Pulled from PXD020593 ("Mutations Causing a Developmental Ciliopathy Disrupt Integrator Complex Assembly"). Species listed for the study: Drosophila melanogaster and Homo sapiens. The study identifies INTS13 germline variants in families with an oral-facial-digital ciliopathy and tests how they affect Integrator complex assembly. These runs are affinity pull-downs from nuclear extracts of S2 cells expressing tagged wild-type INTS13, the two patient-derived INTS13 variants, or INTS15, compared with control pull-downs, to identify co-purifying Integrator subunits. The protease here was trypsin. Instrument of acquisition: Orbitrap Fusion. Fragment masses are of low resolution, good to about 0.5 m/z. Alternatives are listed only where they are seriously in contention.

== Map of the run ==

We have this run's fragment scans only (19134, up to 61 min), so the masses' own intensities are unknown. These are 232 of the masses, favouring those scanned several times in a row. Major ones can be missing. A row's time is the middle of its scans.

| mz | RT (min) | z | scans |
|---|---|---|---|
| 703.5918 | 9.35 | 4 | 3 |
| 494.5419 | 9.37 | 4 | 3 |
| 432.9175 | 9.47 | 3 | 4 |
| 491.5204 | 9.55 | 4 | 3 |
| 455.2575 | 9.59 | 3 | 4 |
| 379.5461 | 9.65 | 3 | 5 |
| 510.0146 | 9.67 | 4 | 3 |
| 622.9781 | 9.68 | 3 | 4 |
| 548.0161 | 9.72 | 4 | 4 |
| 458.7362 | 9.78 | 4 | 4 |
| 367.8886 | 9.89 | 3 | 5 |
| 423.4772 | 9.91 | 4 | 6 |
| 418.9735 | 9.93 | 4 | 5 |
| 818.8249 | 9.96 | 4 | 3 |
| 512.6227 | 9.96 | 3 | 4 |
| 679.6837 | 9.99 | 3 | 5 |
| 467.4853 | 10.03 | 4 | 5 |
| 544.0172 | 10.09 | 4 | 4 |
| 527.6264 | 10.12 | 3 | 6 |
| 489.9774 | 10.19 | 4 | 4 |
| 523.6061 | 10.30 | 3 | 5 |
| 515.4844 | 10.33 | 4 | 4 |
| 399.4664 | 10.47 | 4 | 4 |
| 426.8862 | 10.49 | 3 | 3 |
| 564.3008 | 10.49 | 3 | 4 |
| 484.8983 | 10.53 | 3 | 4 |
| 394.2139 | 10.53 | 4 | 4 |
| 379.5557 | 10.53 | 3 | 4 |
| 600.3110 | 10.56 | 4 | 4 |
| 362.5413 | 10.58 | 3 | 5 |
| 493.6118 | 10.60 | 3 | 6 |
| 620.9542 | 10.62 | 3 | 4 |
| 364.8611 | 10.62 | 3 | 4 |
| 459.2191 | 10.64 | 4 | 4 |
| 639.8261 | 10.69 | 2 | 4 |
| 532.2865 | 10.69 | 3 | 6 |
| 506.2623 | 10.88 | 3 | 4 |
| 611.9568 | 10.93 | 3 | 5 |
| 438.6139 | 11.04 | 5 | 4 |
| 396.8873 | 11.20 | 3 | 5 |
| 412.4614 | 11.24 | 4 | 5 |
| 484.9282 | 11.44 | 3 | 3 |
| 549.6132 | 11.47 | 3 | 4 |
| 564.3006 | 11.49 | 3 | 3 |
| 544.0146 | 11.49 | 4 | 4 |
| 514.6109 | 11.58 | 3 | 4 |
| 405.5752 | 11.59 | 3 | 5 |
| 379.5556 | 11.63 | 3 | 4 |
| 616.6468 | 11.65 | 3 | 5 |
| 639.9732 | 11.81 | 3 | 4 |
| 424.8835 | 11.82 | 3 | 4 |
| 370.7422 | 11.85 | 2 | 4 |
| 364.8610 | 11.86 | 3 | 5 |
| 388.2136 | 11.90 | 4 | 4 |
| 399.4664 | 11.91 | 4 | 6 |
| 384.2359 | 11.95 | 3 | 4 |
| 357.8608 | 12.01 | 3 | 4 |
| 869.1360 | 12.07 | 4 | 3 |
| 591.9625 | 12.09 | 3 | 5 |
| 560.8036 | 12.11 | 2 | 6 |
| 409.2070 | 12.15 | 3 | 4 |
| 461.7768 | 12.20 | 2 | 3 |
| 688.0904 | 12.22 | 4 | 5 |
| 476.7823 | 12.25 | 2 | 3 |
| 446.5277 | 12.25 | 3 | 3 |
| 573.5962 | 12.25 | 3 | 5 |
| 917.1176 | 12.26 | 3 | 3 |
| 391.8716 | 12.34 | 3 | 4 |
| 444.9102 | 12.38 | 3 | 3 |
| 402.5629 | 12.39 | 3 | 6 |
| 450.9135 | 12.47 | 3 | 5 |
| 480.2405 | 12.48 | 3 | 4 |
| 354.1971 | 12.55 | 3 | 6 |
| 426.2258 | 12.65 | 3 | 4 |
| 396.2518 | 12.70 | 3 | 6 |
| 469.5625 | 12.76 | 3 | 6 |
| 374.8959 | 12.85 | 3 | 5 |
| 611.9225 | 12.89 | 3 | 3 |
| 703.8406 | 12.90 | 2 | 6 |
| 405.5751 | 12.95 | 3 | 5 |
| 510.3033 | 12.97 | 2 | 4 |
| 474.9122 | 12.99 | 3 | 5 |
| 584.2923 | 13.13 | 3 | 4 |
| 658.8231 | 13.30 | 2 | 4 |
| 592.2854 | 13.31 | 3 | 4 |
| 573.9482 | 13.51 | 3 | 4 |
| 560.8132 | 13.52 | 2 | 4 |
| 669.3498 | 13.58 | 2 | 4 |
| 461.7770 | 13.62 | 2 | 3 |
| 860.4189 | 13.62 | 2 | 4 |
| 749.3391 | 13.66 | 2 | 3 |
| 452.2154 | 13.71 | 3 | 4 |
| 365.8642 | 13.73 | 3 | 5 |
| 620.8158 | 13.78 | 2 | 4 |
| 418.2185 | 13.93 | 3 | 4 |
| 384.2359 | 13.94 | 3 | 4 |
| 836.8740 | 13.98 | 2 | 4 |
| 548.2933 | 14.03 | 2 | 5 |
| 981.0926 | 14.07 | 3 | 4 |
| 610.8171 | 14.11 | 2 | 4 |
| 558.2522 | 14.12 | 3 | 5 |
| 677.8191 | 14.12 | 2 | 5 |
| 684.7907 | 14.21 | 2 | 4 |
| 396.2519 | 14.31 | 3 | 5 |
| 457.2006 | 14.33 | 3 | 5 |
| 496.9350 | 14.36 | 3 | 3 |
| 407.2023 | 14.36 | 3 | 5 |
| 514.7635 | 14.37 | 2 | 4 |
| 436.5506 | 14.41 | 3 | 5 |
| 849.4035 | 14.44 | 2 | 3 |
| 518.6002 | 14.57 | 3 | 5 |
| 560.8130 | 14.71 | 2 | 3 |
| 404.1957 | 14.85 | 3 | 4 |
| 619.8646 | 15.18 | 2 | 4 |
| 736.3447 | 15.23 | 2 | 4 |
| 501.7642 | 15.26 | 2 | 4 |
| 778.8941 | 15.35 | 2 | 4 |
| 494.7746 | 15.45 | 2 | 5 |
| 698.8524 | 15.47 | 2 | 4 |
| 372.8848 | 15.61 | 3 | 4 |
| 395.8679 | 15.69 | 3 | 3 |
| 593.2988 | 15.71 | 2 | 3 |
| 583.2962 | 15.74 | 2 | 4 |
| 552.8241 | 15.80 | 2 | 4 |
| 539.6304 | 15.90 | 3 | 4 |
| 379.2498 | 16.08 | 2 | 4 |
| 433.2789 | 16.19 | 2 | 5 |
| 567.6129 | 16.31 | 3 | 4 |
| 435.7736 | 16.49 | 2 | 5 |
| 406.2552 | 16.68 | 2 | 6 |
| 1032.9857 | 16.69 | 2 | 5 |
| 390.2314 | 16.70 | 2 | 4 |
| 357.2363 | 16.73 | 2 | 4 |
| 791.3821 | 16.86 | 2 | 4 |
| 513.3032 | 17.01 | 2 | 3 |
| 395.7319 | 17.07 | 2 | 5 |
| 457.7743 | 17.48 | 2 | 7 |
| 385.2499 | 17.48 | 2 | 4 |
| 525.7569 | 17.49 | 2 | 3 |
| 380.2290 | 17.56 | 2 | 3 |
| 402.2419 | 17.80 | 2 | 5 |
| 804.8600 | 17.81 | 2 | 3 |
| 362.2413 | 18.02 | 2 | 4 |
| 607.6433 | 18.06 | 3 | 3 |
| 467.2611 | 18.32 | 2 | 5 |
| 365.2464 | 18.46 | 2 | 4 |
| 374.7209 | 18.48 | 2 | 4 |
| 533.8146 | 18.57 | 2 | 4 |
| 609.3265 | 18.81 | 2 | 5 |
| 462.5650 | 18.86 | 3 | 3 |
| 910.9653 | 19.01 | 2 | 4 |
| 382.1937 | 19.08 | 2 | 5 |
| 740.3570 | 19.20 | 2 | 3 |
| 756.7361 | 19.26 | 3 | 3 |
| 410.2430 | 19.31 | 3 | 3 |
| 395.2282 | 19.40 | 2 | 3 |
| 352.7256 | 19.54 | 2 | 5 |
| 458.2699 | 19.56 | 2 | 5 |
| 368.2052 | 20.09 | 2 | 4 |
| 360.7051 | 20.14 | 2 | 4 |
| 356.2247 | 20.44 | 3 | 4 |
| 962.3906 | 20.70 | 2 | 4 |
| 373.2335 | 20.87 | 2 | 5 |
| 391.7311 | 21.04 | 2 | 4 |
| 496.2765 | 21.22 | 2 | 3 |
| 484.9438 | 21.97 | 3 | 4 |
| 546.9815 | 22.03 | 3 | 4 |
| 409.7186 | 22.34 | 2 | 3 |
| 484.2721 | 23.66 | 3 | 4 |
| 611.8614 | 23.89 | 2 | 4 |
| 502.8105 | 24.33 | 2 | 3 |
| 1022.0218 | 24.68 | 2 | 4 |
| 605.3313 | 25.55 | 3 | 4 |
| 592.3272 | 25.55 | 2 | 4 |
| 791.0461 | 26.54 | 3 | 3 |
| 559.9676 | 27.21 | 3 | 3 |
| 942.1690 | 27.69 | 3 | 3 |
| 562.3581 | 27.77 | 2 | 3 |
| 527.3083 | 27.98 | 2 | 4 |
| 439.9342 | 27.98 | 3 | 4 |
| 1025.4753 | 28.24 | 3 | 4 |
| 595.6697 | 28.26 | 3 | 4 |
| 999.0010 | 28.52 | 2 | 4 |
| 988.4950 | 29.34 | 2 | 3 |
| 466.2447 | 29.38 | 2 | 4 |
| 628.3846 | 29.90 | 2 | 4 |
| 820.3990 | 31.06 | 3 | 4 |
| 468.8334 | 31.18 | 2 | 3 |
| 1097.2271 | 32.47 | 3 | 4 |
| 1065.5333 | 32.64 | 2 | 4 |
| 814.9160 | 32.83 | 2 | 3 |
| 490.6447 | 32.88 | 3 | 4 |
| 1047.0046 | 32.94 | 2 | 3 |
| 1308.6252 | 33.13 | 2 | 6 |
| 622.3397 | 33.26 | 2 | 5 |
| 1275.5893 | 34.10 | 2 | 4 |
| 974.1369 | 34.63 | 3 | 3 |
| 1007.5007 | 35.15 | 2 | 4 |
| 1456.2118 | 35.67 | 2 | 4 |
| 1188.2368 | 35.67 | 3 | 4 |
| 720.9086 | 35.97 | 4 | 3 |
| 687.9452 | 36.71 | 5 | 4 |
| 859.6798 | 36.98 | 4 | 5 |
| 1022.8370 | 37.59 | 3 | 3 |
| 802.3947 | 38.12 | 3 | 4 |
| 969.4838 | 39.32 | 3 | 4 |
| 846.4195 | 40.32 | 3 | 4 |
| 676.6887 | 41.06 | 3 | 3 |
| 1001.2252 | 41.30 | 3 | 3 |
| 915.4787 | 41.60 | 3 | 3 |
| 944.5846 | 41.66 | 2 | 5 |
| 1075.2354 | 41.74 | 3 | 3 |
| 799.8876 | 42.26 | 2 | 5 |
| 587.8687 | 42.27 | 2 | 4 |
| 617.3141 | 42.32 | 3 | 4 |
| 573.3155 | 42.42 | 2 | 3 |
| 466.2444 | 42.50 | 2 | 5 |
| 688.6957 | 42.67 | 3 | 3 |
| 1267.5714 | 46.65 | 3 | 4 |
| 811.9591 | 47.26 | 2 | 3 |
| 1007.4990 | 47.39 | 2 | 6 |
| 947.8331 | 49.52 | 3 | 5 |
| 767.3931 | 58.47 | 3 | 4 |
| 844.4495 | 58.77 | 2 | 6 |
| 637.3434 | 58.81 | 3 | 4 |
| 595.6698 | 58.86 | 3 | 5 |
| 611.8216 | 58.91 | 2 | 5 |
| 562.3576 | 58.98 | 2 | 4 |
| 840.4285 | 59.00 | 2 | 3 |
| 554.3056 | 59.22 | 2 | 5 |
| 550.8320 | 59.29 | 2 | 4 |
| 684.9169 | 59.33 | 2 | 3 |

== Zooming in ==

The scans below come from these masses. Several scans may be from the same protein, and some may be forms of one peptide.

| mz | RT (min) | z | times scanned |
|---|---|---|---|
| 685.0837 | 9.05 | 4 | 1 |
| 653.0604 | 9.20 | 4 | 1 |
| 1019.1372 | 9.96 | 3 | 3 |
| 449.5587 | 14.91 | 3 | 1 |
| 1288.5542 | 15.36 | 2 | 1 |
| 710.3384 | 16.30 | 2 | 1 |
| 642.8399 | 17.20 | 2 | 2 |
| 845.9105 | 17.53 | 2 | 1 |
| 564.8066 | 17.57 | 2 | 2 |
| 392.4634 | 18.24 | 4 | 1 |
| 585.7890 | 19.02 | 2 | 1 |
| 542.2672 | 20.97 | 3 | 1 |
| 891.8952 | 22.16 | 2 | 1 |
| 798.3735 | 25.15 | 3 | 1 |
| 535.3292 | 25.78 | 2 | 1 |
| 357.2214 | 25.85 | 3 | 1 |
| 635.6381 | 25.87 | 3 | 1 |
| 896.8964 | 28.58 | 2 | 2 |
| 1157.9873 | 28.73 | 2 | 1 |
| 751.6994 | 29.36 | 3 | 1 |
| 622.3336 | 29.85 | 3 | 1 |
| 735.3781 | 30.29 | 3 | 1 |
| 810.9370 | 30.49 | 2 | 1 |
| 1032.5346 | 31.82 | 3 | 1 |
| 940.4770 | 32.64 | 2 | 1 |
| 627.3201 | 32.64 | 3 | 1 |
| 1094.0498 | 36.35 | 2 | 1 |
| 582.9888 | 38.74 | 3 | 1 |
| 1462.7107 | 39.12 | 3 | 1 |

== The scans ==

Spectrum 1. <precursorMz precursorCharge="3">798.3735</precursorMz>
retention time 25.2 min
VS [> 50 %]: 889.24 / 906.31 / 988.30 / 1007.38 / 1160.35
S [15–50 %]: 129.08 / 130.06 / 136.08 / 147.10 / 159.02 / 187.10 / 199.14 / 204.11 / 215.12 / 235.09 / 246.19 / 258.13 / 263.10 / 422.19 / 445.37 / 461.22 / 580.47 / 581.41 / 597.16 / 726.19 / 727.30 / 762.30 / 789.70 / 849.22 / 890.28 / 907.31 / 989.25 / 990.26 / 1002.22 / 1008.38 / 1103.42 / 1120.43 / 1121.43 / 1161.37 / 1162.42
Proposed peptides:
  C[+57.0215]VEHAEYVN[+0.9840]GILTGSWDNTVK (0.90)
Protein: Mitotic checkpoint control protein (Bub3, O76523)
Explained peaks:
y1-H2O: 129.08
Imm-Y: 136.08
y1: 147.10
Imm-W: 159.02
y2: 246.19
b7(2+): 445.37
y4: 461.22
b10(2+): 580.47
b5: 597.16
b6: 726.19
b6+i: 727.30
y6: 762.30
y7: 849.22
b7: 889.24
b7+i: 890.28
y8: 906.31
y8+i: 907.31
b8: 988.30
y9: 1007.38
y9+i: 1008.38
b9 or y10-NH3: 1103.42
y10: 1120.43
y10+i: 1121.43
b10: 1160.35
b10+i: 1161.37

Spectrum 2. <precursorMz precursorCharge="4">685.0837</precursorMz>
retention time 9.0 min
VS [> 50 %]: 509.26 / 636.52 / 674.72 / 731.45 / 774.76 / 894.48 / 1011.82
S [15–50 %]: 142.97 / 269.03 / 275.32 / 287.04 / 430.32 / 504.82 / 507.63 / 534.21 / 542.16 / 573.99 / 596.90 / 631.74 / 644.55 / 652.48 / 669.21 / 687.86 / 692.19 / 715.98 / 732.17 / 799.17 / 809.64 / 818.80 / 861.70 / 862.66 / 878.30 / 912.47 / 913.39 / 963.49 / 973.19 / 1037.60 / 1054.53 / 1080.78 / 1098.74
Proposed peptides:
  AASQALSSPTTSSSSSSNTTTHHPHKK (0.99)
Protein: Checkpoint suppressor 1-like, isoform A (CHES-1-like, Q9W3Q5)
Explained peaks:
b2: 142.97
y2: 275.32
y4: 509.26
b6: 542.16
y11(2+): 644.55
y19(3+): 674.72
y12(2+): 687.86
y13(2+): 731.45
y14(2+): 774.76
y15-H2O(2+): 809.64
y15(2+): 818.80
y16(2+): 861.70
y17(2+): 912.47
y19(2+): 1011.82
b22-H2O(2+): 1037.60
y21(2+): 1098.74

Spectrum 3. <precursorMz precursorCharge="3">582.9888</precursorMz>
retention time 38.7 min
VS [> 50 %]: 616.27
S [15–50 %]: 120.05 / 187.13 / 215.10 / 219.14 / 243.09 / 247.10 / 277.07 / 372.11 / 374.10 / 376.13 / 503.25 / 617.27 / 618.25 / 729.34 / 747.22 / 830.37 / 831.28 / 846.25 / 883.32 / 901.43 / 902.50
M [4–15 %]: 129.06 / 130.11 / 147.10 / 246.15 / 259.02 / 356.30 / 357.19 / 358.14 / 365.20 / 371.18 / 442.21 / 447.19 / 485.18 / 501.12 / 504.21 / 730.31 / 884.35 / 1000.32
Proposed peptides:
  VFEIEEVATLLEQVK (0.99)
Protein: LD24482p (Dref, Q86NK7)
Explained peaks:
Imm-F: 120.05
y1-H2O: 129.06
y1: 147.10
a2: 219.14
y2: 246.15
b2: 247.10
b3-H2O: 358.14
y3: 374.10
b3: 376.13
y8-H2O(2+): 442.21
y4-H2O: 485.18
y4: 503.25
y4+i: 504.21
y5: 616.27
y5+i: 617.27
y6: 729.34
y6+i: 730.31
b6: 747.22
y7: 830.37
y7+i: 831.28
b7: 846.25
y8: 901.43
y8+i: 902.50

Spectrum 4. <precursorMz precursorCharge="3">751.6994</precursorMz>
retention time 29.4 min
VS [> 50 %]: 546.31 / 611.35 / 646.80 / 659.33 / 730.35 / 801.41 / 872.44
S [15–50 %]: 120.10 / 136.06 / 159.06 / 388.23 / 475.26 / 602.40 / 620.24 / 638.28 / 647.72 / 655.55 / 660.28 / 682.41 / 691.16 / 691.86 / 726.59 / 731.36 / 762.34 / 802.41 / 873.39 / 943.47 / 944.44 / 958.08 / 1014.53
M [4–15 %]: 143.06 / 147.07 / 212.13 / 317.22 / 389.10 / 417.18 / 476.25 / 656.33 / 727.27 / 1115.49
Proposed peptides:
  EGTFSENNMQTAAAAALASAAVK (0.99)
Protein: Brahma associated protein 155 kDa (mor, Q9VF03)
Explained peaks:
Imm-F: 120.10
y1: 147.07
a2 or y3(2+): 159.06
y3: 317.22
y4: 388.23
b4-H2O: 417.18
y5: 475.26
y5+i: 476.25
y6: 546.31
b11-H2O(2+): 611.35
b11(2+): 620.24
b12-H2O(2+): 646.80
b12(2+): 655.55
y7: 659.33
y7+i: 660.28
b13-H2O(2+): 682.41
b13(2+): 691.16
b14(2+): 726.59
y8: 730.35
y8+i: 731.36
b15(2+): 762.34
y9: 801.41
y9+i: 802.41
y10: 872.44
y10+i: 873.39
y11: 943.47
y11+i: 944.44
y12: 1014.53
y13: 1115.49

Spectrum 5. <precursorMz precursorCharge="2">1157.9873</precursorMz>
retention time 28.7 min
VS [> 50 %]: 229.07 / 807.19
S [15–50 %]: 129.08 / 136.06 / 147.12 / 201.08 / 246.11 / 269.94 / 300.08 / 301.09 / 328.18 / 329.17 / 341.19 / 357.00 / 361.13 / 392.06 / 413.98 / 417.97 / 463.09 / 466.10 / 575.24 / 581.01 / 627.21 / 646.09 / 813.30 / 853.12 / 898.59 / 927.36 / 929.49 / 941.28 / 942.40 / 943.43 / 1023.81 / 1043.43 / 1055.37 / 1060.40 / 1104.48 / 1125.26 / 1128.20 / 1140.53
Proposed peptides:
  VEAFDEEDFEYQDASMYVK (0.90)
Protein: Zinc finger 30C (zf30C, O44122)
Explained peaks:
y1-H2O: 129.08
Imm-Y: 136.06
y1: 147.12
a2: 201.08
b2: 229.07
y2: 246.11
b3: 300.08
y5: 627.21
y7: 813.30
y8: 941.28
y8+i: 942.40
y9: 1104.48

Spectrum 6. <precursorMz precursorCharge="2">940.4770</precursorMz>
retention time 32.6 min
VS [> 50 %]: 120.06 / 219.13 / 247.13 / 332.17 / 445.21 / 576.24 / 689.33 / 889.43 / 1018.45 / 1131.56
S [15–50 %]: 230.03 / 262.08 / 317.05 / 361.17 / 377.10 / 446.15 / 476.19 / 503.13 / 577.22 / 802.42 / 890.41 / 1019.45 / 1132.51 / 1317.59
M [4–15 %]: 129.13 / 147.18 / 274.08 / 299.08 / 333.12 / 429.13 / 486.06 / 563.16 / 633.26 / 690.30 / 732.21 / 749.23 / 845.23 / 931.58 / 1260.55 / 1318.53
Proposed peptides:
  VFNDSGEIESIIMLGQK (0.99)
Protein: DNA-binding protein modulo (mod, P13469)
Explained peaks:
Imm-F: 120.06
y1-H2O: 129.13
y1: 147.18
a2: 219.13
b2: 247.13
y3: 332.17
b3: 361.17
y4: 445.21
y4+i: 446.15
b4: 476.19
b5: 563.16
y5: 576.24
y5+i: 577.22
y6: 689.33
y6+i: 690.30
b7-NH3: 732.21
b7: 749.23
y7: 802.42
b8-NH3: 845.23
y8: 889.43
y8+i: 890.41
precursor-H2O(2+): 931.58
y9: 1018.45
y9+i: 1019.45
y10: 1131.56
y10+i: 1132.51
y11: 1260.55
y12: 1317.59
y12+i: 1318.53

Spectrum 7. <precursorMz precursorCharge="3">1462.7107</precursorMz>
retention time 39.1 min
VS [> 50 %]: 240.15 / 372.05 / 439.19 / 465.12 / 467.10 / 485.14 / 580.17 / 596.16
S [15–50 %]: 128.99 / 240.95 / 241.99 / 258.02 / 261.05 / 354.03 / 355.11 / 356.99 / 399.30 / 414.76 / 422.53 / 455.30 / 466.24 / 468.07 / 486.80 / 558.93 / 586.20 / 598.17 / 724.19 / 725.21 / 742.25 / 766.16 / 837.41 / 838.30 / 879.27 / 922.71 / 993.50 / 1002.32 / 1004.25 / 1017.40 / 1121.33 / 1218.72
Proposed peptides:
  EQNIEQIYPVNALSFHNVYQTFATGGSDGIVNIWDGFNK (0.90)
Protein: Mitotic checkpoint control protein (Bub3, O76523)
Explained peaks:
y1-H2O: 128.99
b2: 258.02
y2: 261.05
b3-H2O: 354.03
b3: 372.05
y4: 465.12
y4+i: 466.24
b4-H2O: 467.10
b4: 485.14
y5: 580.17
a5: 586.20
b5-H2O: 596.16
b6-H2O: 724.19
b6-NH3: 725.21
b6: 742.25
y6: 766.16
b7-H2O: 837.41
b7-NH3: 838.30
y7: 879.27
y8: 993.50

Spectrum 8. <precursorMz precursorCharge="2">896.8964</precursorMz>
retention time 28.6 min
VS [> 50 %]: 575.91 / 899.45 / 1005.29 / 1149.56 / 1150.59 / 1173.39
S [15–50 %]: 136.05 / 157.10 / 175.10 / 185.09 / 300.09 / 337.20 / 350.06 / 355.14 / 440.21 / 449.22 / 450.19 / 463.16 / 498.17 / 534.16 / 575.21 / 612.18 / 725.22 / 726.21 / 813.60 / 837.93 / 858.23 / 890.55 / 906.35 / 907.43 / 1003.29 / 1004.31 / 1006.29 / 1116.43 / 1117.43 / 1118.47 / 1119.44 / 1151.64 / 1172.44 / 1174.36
Proposed peptides: unassigned

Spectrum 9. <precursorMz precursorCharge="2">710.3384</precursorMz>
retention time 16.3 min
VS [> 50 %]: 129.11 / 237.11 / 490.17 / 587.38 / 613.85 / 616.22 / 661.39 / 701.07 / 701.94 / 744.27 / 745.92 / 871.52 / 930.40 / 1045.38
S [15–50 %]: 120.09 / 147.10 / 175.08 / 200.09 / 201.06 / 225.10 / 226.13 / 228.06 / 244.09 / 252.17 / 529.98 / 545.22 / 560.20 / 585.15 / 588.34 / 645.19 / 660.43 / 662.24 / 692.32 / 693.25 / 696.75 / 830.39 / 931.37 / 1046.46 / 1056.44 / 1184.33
Proposed peptides:
  MDKDWQAQIER (0.99)
Protein: GTP-binding nuclear protein Ran (Ran, Q9VZ23)
Explained peaks:
y1: 175.08
b4: 490.17
y4: 545.22
y9(2+): 587.38
y5: 616.22
y10(2+): 645.19
precursor-H2O(2+): 701.07
y6: 744.27
y7: 930.40
y7+i: 931.37
y8: 1045.38
y8+i: 1046.46

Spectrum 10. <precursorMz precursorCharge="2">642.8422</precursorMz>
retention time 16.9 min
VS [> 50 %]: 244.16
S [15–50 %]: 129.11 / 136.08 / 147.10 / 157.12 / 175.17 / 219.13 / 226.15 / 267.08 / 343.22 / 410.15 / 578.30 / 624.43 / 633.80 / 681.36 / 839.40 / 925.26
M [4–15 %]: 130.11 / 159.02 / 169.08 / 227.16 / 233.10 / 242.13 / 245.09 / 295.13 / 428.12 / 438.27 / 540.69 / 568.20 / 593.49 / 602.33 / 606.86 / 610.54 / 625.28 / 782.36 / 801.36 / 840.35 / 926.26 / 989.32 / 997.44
Proposed peptides:
  EGTGTGTGPLAVPK (0.99)
Protein: Brahma associated protein 155 kDa (mor, Q9VF03)
Explained peaks:
y1-H2O: 129.11
y1: 147.10
a2: 159.02
b2-H2O: 169.08
y2-H2O: 226.15
y2: 244.16
y3: 343.22
b5-H2O: 428.12
y13(2+): 578.30
y6: 624.43
precursor-H2O(2+): 633.80
y7: 681.36
y8: 782.36
y9: 839.40
y9+i: 840.35
y11: 997.44

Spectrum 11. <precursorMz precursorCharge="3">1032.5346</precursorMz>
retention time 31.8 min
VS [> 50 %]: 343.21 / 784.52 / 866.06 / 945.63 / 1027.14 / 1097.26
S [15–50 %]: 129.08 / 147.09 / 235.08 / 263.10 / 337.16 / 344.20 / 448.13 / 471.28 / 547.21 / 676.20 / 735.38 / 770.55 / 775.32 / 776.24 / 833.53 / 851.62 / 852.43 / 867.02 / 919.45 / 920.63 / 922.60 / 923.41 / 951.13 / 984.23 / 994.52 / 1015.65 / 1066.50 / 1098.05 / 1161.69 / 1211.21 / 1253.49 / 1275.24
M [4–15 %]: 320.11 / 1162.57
Proposed peptides:
  DFGQVEVKPEMIGHYLGEFALTYKPVK (0.99)
Protein: 40S ribosomal protein S15 (RpS15, Q7JZW2)
Explained peaks:
y1-H2O: 129.08
y1: 147.09
a2: 235.08
b2: 263.10
b3: 320.11
y3: 343.21
b4: 448.13
y4: 471.28
b5: 547.21
b6: 676.20
y6: 735.38
b7: 775.32
b14(2+): 784.52
y14(2+): 833.53
b15(2+): 866.06
y8: 919.45
b16(2+): 922.60
b17(2+): 951.13
y17(2+): 984.23
y26(3+): 994.52
b18(2+): 1015.65
y9: 1066.50
y19(2+): 1097.26
y22(2+): 1275.24

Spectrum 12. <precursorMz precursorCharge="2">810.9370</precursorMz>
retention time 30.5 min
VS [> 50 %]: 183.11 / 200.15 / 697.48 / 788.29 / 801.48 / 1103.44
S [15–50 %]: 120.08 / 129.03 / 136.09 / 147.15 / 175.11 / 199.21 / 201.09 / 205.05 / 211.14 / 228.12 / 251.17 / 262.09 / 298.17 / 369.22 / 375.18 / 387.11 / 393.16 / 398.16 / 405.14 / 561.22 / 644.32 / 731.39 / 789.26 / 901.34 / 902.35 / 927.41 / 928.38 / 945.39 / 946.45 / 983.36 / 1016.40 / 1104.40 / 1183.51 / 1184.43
Proposed peptides:
  NIPISLC[+57.0215]YVSVIDK (0.99)
Protein: LD24482p (Dref, Q86NK7)
Explained peaks:
y1-H2O: 129.03
Imm-Y: 136.09
y1: 147.15
a2: 200.15
b2-NH3: 211.14
b2: 228.12
y2: 262.09
y3: 375.18
y5: 561.22
y12(2+): 697.48
precursor-H2O(2+): 801.48
y8: 983.36
y10: 1183.51
y10+i: 1184.43

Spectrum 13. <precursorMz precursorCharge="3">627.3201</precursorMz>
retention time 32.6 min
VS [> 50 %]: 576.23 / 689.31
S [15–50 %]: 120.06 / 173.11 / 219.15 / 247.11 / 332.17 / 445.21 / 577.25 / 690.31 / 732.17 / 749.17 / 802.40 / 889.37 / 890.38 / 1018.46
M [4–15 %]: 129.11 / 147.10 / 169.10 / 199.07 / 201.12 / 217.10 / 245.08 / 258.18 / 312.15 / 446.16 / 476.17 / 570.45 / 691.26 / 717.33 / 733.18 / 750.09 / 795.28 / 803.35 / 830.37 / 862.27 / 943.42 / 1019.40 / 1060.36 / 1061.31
The same neutral mass as scan 6, in a different charge state and at about the same time. Recurring here: that scan's y1, y3, y4, y5, y6, y7, y8 and y9.
Proposed peptides:
  VFNDSGEIESIIMLGQK (0.99)
Protein: DNA-binding protein modulo (mod, P13469)
Explained peaks:
Imm-F: 120.06
y1-H2O or y2-H2O(2+): 129.11
y1: 147.10
a2: 219.15
b2: 247.11
y3: 332.17
y4: 445.21
y4+i: 446.16
b4: 476.17
y5: 576.23
y5+i: 577.25
y6: 689.31
y6+i: 690.31
b7-NH3: 732.17
b7-NH3+i: 733.18
b7: 749.17
b7+i: 750.09
y7: 802.40
b8: 862.27
y8: 889.37
y8+i: 890.38
y9: 1018.46
y9+i: 1019.40
b10-H2O: 1060.36
b10-H2O+i: 1061.31

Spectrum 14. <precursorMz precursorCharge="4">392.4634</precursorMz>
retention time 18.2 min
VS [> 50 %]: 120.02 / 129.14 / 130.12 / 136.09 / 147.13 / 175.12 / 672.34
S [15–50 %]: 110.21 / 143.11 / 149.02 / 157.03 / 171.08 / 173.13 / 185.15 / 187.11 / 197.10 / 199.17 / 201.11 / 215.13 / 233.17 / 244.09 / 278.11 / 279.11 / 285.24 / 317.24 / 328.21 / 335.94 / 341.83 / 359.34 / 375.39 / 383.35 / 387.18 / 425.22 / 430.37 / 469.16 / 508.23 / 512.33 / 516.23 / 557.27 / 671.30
Proposed peptides:
  ESLLTHMTVHTGIK (0.90)
Protein: Zinc finger 30C (zf30C, O44122)
Explained peaks:
Imm-H: 110.21
y1-H2O: 129.14
y1: 147.13
y3: 317.24
b4-H2O: 425.22
y9(2+): 512.33

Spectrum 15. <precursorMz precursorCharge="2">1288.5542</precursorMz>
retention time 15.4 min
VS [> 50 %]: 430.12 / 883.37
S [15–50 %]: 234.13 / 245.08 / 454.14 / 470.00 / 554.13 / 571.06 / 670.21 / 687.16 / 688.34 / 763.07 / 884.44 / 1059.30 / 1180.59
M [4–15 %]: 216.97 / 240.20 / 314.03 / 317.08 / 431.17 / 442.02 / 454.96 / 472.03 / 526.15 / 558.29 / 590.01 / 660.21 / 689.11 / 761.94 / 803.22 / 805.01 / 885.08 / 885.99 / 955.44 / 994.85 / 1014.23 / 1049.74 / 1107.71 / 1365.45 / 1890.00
Proposed peptides:
  SEGADEVDESDDDEEAPVEKPVSK (0.90)
Protein: DNA-binding protein modulo (mod, P13469)
Explained peaks:
b2: 216.97
y2: 234.13
a4: 317.08
y4: 430.12
y4+i: 431.17
b5-H2O: 442.02
y5: 558.29
b6-H2O: 571.06
a7: 660.21
b7-H2O: 670.21
y6: 687.16
b7: 688.34
b8: 803.22
y8: 883.37
y8+i: 884.44
y18(2+): 994.85
y19(2+): 1059.30
y22(2+): 1180.59

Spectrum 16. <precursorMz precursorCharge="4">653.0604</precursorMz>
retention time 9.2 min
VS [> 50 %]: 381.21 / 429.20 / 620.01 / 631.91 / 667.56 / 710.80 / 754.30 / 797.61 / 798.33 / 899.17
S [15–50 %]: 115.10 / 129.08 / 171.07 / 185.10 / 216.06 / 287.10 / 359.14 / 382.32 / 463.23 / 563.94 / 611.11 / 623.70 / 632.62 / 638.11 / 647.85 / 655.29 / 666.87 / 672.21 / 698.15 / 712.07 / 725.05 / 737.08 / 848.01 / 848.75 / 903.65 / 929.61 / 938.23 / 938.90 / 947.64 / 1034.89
Against scan 2, the neutral mass is about 128.09 Da lighter. Moved by the same mass, divided by the ion's charge: scan 2's y4 to 381.21 (y3 here), y12(2+) to 623.70 (y11(2+) here), y13(2+) to 667.56 (y12(2+) here), y14(2+) to 710.80 (y13(2+) here), y15(2+) to 754.30 (y14(2+) here).
Proposed peptides:
  AASQALSSPTTSSSSSSNTTTHHPHK (0.90)
Protein: Checkpoint suppressor 1-like, isoform A (CHES-1-like, Q9W3Q5)
Explained peaks:
a2: 115.10
y1-H2O: 129.08
y3: 381.21
b5: 429.20
y11(2+): 623.70
y18(3+): 631.91
y5: 655.29
y12(2+): 667.56
y13(2+): 710.80
y14(2+): 754.30
y15(2+): 797.61
y16(2+): 848.75
y17(2+): 899.17
y18(2+): 947.64
y20(2+): 1034.89

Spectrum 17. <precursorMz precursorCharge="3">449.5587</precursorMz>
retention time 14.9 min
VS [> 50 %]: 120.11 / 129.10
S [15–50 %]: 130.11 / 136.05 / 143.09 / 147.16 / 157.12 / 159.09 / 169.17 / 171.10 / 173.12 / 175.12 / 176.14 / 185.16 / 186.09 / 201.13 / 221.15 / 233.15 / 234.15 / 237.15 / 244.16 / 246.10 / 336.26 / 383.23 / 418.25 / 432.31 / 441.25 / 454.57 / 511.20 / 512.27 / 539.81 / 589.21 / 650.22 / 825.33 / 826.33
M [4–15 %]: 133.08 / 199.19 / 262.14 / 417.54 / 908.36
Proposed peptides:
  FTC[+57.0215]ISNLQAHR (0.90)
Protein: Zinc finger 30C (zf30C, O44122)
Explained peaks:
Imm-F: 120.11
y1: 175.12
a2: 221.15
y3: 383.23
y4: 511.20
y7: 825.33
y7+i: 826.33

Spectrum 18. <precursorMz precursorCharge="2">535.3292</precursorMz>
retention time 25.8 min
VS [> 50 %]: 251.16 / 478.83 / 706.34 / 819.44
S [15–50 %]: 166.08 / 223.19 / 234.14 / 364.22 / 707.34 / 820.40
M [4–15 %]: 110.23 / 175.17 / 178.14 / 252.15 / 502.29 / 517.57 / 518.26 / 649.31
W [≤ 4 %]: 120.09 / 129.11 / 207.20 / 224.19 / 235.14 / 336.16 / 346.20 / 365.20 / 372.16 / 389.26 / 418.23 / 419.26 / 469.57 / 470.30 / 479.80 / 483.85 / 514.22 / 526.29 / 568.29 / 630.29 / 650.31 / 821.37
Proposed peptides:
  LHLGFLTIR (0.99)
Protein: Putative RNA-binding protein Alsin2 (Alsin2, Q9VVI1)
Explained peaks:
Imm-F: 120.09
y1: 175.17
a2: 223.19
b2: 251.16
a3: 336.16
b3-H2O: 346.20
b3: 364.22
b3+i: 365.20
y3-NH3: 372.16
y3: 389.26
y8(2+): 478.83
y4: 502.29
precursor-H2O(2+): 526.29
b5: 568.29
y5: 649.31
y5+i: 650.31
y6: 706.34
y6+i: 707.34
y7: 819.44
y7+i: 820.40

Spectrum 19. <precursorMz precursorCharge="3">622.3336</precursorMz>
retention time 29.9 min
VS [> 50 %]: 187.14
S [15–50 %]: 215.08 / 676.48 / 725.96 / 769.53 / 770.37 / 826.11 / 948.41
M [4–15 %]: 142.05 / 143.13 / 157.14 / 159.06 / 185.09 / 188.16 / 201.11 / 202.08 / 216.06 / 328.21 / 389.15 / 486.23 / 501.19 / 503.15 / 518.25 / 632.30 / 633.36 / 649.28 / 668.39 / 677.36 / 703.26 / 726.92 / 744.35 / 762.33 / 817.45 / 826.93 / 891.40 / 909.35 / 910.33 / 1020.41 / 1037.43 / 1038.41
Proposed peptides:
  DVLSVSNLQFLMENKK (0.99)
Protein: Signal recognition particle 19 kDa protein (Srp19, P49963)
Explained peaks:
a2: 187.14
b2: 215.08
b3: 328.21
y3: 389.15
a5: 486.23
y4-NH3: 501.19
y4: 518.25
y5-NH3: 632.30
y5: 649.28
y11(2+): 676.48
y12(2+): 725.96
y6-H2O: 744.35
y6: 762.33
y13(2+): 769.53
y14(2+): 826.11
y7-H2O: 891.40
y7: 909.35
y7+i: 910.33
y8: 1037.43
y8+i: 1038.41

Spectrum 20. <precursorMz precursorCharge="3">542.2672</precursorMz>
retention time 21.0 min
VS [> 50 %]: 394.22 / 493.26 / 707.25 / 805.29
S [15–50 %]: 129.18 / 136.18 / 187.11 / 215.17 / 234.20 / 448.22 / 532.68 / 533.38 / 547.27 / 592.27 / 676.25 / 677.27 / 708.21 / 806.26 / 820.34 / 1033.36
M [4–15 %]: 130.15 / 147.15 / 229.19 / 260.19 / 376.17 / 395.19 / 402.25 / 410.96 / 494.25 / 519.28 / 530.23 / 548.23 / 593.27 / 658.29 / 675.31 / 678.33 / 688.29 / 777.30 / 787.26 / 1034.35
Proposed peptides:
  KFGDVEEIDVVC[+57.0215]SK (0.99)
Protein: DNA-binding protein modulo (mod, P13469)
Explained peaks:
y1: 147.15
y2: 234.20
y3-H2O: 376.17
y3: 394.22
y3+i: 395.19
y7(2+): 410.96
b4: 448.22
y4: 493.26
y4+i: 494.25
a5: 519.28
b5-NH3: 530.23
b5: 547.27
b5+i: 548.23
y5: 592.27
y5+i: 593.27
b6-H2O: 658.29
y12(2+): 675.31
b6: 676.25
b6+i: 677.27
y6: 707.25
y6+i: 708.21
a7: 777.30
b7: 805.29
b7+i: 806.26
y7: 820.34
b9: 1033.36
b9+i: 1034.35

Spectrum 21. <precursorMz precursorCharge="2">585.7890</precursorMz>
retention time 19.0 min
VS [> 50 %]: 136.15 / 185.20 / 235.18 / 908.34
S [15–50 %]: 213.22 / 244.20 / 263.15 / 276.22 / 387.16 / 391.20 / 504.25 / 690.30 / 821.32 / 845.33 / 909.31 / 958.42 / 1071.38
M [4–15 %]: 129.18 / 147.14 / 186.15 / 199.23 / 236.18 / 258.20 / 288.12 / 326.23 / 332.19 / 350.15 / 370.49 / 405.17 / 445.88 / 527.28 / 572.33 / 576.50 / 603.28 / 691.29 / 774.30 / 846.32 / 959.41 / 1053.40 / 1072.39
Proposed peptides:
  VYSMSVIDEK (0.99)
Protein: Mitotic checkpoint control protein (Bub3, O76523)
Explained peaks:
y1-H2O: 129.18
Imm-Y: 136.15
y1: 147.14
a2: 235.18
y2-H2O: 258.20
b2: 263.15
y2: 276.22
b3-H2O: 332.19
b3: 350.15
y3: 391.20
y8-H2O(2+): 445.88
y4: 504.25
y9-H2O(2+): 527.28
y5: 603.28
y6: 690.30
y6+i: 691.29
y7: 821.32
y8: 908.34
y8+i: 909.31
y9-H2O: 1053.40
y9: 1071.38
y9+i: 1072.39

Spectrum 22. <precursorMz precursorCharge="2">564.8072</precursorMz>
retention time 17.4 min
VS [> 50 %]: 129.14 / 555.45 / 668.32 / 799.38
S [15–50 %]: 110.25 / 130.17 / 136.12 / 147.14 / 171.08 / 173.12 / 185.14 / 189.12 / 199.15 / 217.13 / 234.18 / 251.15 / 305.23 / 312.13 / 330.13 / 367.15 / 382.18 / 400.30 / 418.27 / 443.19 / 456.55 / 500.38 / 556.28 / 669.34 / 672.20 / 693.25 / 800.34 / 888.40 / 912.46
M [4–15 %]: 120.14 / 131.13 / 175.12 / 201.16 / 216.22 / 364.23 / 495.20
Proposed peptides:
  ESIMLHIASK (0.99)
Protein: Signal recognition particle 19 kDa protein (Srp19, P49963)
Explained peaks:
Imm-H: 110.25
y1-H2O: 129.14
y1: 147.14
a2: 189.12
b2-H2O: 199.15
y2-H2O: 216.22
b2: 217.13
y2: 234.18
y3: 305.23
b3-H2O: 312.13
b3: 330.13
y4-H2O or y7(2+): 400.30
y4: 418.27
b4-H2O: 443.19
y9(2+): 500.38
y5: 555.45
y5+i: 556.28
y6: 668.32
y6+i: 669.34
y7: 799.38
y7+i: 800.34
y8: 912.46

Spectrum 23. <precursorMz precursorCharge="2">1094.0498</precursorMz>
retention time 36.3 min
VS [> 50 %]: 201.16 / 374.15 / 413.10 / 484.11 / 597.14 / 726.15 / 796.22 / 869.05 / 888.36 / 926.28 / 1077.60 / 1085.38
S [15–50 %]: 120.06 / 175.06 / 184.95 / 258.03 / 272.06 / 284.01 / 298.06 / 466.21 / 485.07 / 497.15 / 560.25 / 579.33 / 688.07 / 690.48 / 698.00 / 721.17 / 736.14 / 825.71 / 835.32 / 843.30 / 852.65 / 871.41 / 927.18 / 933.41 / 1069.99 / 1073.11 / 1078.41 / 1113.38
Proposed peptides:
  [-17.0265]-QTAEALEAEAIEIFKEQQR (0.99)
Protein: Glucosidase 2 subunit beta (GCS2beta, Q9VJD1)
Explained peaks:
Imm-F: 120.06
y1: 175.06
a2: 184.95
b3: 284.01
b4: 413.10
b5: 484.11
y4: 560.25
b6: 597.14
b7: 726.15
y6: 835.32
y14(2+): 852.65
b9: 926.28
b9+i: 927.18
y8: 1077.60
y8+i: 1078.41

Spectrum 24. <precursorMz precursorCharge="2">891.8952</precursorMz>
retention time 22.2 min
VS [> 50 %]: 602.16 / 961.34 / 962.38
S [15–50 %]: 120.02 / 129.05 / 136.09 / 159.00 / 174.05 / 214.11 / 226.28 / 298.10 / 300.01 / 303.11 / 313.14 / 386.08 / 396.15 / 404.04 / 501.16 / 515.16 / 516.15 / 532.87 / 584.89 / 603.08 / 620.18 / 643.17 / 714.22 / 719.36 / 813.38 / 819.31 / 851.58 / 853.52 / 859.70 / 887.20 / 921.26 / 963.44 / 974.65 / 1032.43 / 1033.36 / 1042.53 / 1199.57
Proposed peptides:
  [+42.0106]-METESMAPSSSAAAAATK (0.90)
Protein: Zinc finger 30C (zf30C, O44122)
Explained peaks:
y1-H2O: 129.05
b1: 174.05
b2: 303.11
b3-H2O: 386.08
b3: 404.04
b4-H2O or y6-NH3: 515.16
b4: 532.87
b5-H2O: 602.16
b5: 620.18
y11: 961.34
y11+i: 962.38
y12: 1032.43
y12+i: 1033.36

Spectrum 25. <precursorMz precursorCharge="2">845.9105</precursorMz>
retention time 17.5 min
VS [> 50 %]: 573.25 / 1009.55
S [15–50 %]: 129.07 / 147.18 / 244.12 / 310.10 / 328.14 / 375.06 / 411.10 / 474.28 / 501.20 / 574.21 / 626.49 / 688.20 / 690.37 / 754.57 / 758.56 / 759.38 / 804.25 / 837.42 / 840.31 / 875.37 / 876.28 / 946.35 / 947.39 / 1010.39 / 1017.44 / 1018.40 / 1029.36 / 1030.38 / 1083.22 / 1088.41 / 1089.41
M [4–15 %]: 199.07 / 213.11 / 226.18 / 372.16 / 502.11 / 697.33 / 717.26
Proposed peptides:
  SSPTETAAAASGGEVDIK (0.99)
Protein: Brahma associated protein 155 kDa (mor, Q9VF03)
Explained peaks:
y1-H2O: 129.07
y1: 147.18
a3: 244.12
y3: 375.06
y4: 474.28
y7 or a8: 717.26
y8: 804.25
y9: 875.37
y9+i: 876.28
y10: 946.35
y11: 1017.44
y11+i: 1018.40
y12 or b13: 1088.41

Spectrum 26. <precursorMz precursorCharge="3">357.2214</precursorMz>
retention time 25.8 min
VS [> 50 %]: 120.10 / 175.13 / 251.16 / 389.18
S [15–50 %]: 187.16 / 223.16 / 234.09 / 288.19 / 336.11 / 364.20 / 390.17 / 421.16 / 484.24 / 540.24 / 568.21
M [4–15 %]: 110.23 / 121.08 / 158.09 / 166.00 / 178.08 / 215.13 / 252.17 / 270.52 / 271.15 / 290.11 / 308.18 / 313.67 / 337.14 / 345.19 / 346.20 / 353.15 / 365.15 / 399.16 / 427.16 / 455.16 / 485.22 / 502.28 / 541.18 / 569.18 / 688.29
The same neutral mass as scan 18, at another charge and at about the same time. The peaks in common include that scan's b2, b3, b5, y1, y3 and y4.
Proposed peptides:
  LHLGFLTIR (0.99)
Protein: Putative RNA-binding protein Alsin2 (Alsin2, Q9VVI1)
Explained peaks:
Imm-F: 120.10
y1-NH3: 158.09
y1: 175.13
a2: 223.16
b2: 251.16
y2-NH3: 271.15
y2: 288.19
a3: 336.11
b3: 364.20
b3+i: 365.15
y3: 389.18
y3+i: 390.17
b4: 421.16
y4-H2O: 484.24
y4-H2O+i: 485.22
y4: 502.28
b5: 568.21
b5+i: 569.18

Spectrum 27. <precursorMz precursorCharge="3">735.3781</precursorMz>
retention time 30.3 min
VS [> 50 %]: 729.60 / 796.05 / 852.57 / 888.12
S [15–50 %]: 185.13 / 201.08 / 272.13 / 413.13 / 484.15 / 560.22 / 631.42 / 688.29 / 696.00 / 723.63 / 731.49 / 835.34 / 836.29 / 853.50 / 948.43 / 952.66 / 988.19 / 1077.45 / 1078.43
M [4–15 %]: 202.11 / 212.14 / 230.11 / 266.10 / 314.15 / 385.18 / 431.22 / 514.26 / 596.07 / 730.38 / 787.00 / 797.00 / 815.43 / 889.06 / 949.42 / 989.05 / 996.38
Against scan 23, the neutral mass is about 17.03 Da heavier. Recurring here: that scan's y4, y6, y8 and y14(2+).
Proposed peptides:
  QTAEALEAEAIEIFKEQQR (0.99)
Protein: Glucosidase 2 subunit beta (GCS2beta, Q9VJD1)
Explained peaks:
b2: 230.11
b4-NH3 or y3-H2O: 413.13
y3: 431.22
b5-NH3: 484.15
y4: 560.22
y9(2+): 596.07
y10(2+): 631.42
y5: 688.29
y11(2+): 696.00
precursor-H2O(3+): 729.60
y12(2+): 731.49
y13-H2O(2+): 787.00
y13(2+): 796.05
y6: 835.34
y6+i: 836.29
y14(2+): 852.57
y15(2+): 888.12
y7: 948.43
y7+i: 949.42
y16(2+): 952.66
y17(2+): 988.19
b10-H2O: 996.38
y8: 1077.45
y8+i: 1078.43

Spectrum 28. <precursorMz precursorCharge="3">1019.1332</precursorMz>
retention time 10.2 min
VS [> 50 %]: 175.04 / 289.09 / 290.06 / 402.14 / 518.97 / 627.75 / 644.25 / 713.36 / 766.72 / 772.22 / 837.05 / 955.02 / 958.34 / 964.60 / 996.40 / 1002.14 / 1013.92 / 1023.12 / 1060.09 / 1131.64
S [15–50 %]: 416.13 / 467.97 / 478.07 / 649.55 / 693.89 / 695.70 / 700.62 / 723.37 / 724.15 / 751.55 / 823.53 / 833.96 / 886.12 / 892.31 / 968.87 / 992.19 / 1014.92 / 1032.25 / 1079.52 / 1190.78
Proposed peptides:
  RPGQNYNQNQNQN[+0.9840]QNQNQNQNQLNR (0.15)
  RPGQNYNQNQN[+0.9840]QNQNQNQNQNQLNR (0.15)
  RPGQNYNQNQNQNQNQN[+0.9840]QNQNQLNR (0.10)
  RPGQNYNQNQNQNQN[+0.9840]QNQNQNQLNR (0.10)
Localization is not certain.
Protein: peptidylprolyl isomerase (Moca-cyp, Q8IGV4), if the peptide is right
Explained peaks (top candidate):
y1: 175.04
y2: 289.09
y3: 402.14
y5: 644.25
y6: 772.22
b8: 958.34
b16(2+): 964.60
y16(2+): 992.19
y8-H2O: 996.40

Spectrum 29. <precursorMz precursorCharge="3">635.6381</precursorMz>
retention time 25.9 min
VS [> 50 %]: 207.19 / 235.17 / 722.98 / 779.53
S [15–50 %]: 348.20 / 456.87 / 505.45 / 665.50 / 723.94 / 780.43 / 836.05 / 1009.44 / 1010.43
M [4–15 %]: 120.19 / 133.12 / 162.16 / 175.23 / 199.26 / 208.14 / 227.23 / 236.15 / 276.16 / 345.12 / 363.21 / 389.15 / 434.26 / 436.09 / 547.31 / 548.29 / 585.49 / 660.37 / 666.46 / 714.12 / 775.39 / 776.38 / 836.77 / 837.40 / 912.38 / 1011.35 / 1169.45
Proposed peptides:
  SFLLDC[+57.0215]C[+57.0215]PHDILASTR (0.99)
Protein: Putative RNA-binding protein Alsin2 (Alsin2, Q9VVI1)
Explained peaks:
Imm-F: 120.19
y1: 175.23
a2: 207.19
b2: 235.17
y2: 276.16
y3-H2O: 345.12
b3: 348.20
y3: 363.21
y4: 434.26
y8(2+): 456.87
y9(2+): 505.45
y5: 547.31
y10(2+): 585.49
y6: 660.37
y11(2+): 665.50
y12(2+): 722.98
y7: 775.39
y7+i: 776.38
y13(2+): 779.53
y14(2+): 836.05
y8: 912.38
y9: 1009.44
y9+i: 1010.43
y10: 1169.45

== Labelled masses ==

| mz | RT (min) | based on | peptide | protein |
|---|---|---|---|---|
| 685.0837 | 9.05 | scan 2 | AASQALSSPTTSSSSSSNTTTHHPHKK | CHES-1-like |
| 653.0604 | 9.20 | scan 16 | AASQALSSPTTSSSSSSNTTTHHPHK | CHES-1-like |
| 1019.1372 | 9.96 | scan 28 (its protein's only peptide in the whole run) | RPGQNYNQNQNQN[+0.9840]QNQNQNQNQLNR (only a guess) | Moca-cyp, if the peptide is right (rests on one peptide) |
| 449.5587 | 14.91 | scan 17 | FTC[+57.0215]ISNLQAHR | zf30C |
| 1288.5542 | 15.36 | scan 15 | SEGADEVDESDDDEEAPVEKPVSK | mod |
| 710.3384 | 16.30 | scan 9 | MDKDWQAQIER | Ran |
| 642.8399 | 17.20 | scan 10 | EGTGTGTGPLAVPK | mor |
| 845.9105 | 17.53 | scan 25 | SSPTETAAAASGGEVDIK | mor |
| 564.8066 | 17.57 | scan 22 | ESIMLHIASK | Srp19 |
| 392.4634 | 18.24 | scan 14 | ESLLTHMTVHTGIK | zf30C |
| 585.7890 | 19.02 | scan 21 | VYSMSVIDEK | Bub3 |
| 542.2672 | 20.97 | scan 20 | KFGDVEEIDVVC[+57.0215]SK | mod |
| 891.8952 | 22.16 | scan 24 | [+42.0106]-METESMAPSSSAAAAATK | zf30C |
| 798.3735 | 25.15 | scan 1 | C[+57.0215]VEHAEYVN[+0.9840]GILTGSWDNTVK | Bub3 |
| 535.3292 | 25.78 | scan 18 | LHLGFLTIR | Alsin2 |
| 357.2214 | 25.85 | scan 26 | LHLGFLTIR | Alsin2 |
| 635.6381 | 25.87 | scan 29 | SFLLDC[+57.0215]C[+57.0215]PHDILASTR | Alsin2 |
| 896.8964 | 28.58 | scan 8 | not assigned | - |
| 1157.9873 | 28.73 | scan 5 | VEAFDEEDFEYQDASMYVK | zf30C |
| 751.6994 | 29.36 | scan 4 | EGTFSENNMQTAAAAALASAAVK | mor |
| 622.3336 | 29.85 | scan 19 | DVLSVSNLQFLMENKK | Srp19 |
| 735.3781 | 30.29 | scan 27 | QTAEALEAEAIEIFKEQQR | GCS2beta |
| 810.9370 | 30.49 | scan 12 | NIPISLC[+57.0215]YVSVIDK | Dref |
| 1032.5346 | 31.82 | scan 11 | DFGQVEVKPEMIGHYLGEFALTYKPVK | RpS15 |
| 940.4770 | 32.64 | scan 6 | VFNDSGEIESIIMLGQK | mod |
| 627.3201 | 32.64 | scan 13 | VFNDSGEIESIIMLGQK | mod |
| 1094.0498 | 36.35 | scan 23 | [-17.0265]-QTAEALEAEAIEIFKEQQR | GCS2beta |
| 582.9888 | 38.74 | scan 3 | VFEIEEVATLLEQVK | Dref |
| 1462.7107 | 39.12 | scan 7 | EQNIEQIYPVNALSFHNVYQTFATGGSDGIVNIWDGFNK | Bub3 |

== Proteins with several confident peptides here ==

- Scans 1, 7 and 21: 3 peptides of Mitotic checkpoint control protein (Bub3, O76523). These scans cover residues 100-120, 140-149 and 229-267 of its 327 residues.
- Scans 2 and 16: 2 peptides of Checkpoint suppressor 1-like, isoform A (CHES-1-like, Q9W3Q5). These scans cover residues 376-402 of its 1268 residues.
- Scans 3 and 12: 2 peptides of LD24482p (Dref, Q86NK7). These scans cover residues 376-389 and 394-408 of its 709 residues.
- Scans 4, 10 and 25: 3 peptides of Brahma associated protein 155 kDa (mor, Q9VF03). These scans cover residues 889-906 and 924-960 of its 1209 residues.
- Scans 5, 14, 17 and 24: 4 peptides of Zinc finger 30C (zf30C, O44122). These scans cover residues 1-18, 254-272, 643-656 and 667-677 of its 777 residues.
- Scans 6, 13, 15 and 20: 3 peptides of DNA-binding protein modulo (mod, P13469). These scans cover residues 120-143, 364-377 and 439-455 of its 542 residues.
- Scans 18, 26 and 29: 2 peptides of Putative RNA-binding protein Alsin2 (Alsin2, Q9VVI1). These scans cover residues 43-58 and 219-227 of its 420 residues.
- Scans 19 and 22: 2 peptides of Signal recognition particle 19 kDa protein (Srp19, P49963). These scans cover residues 59-74 and 109-118 of its 160 residues.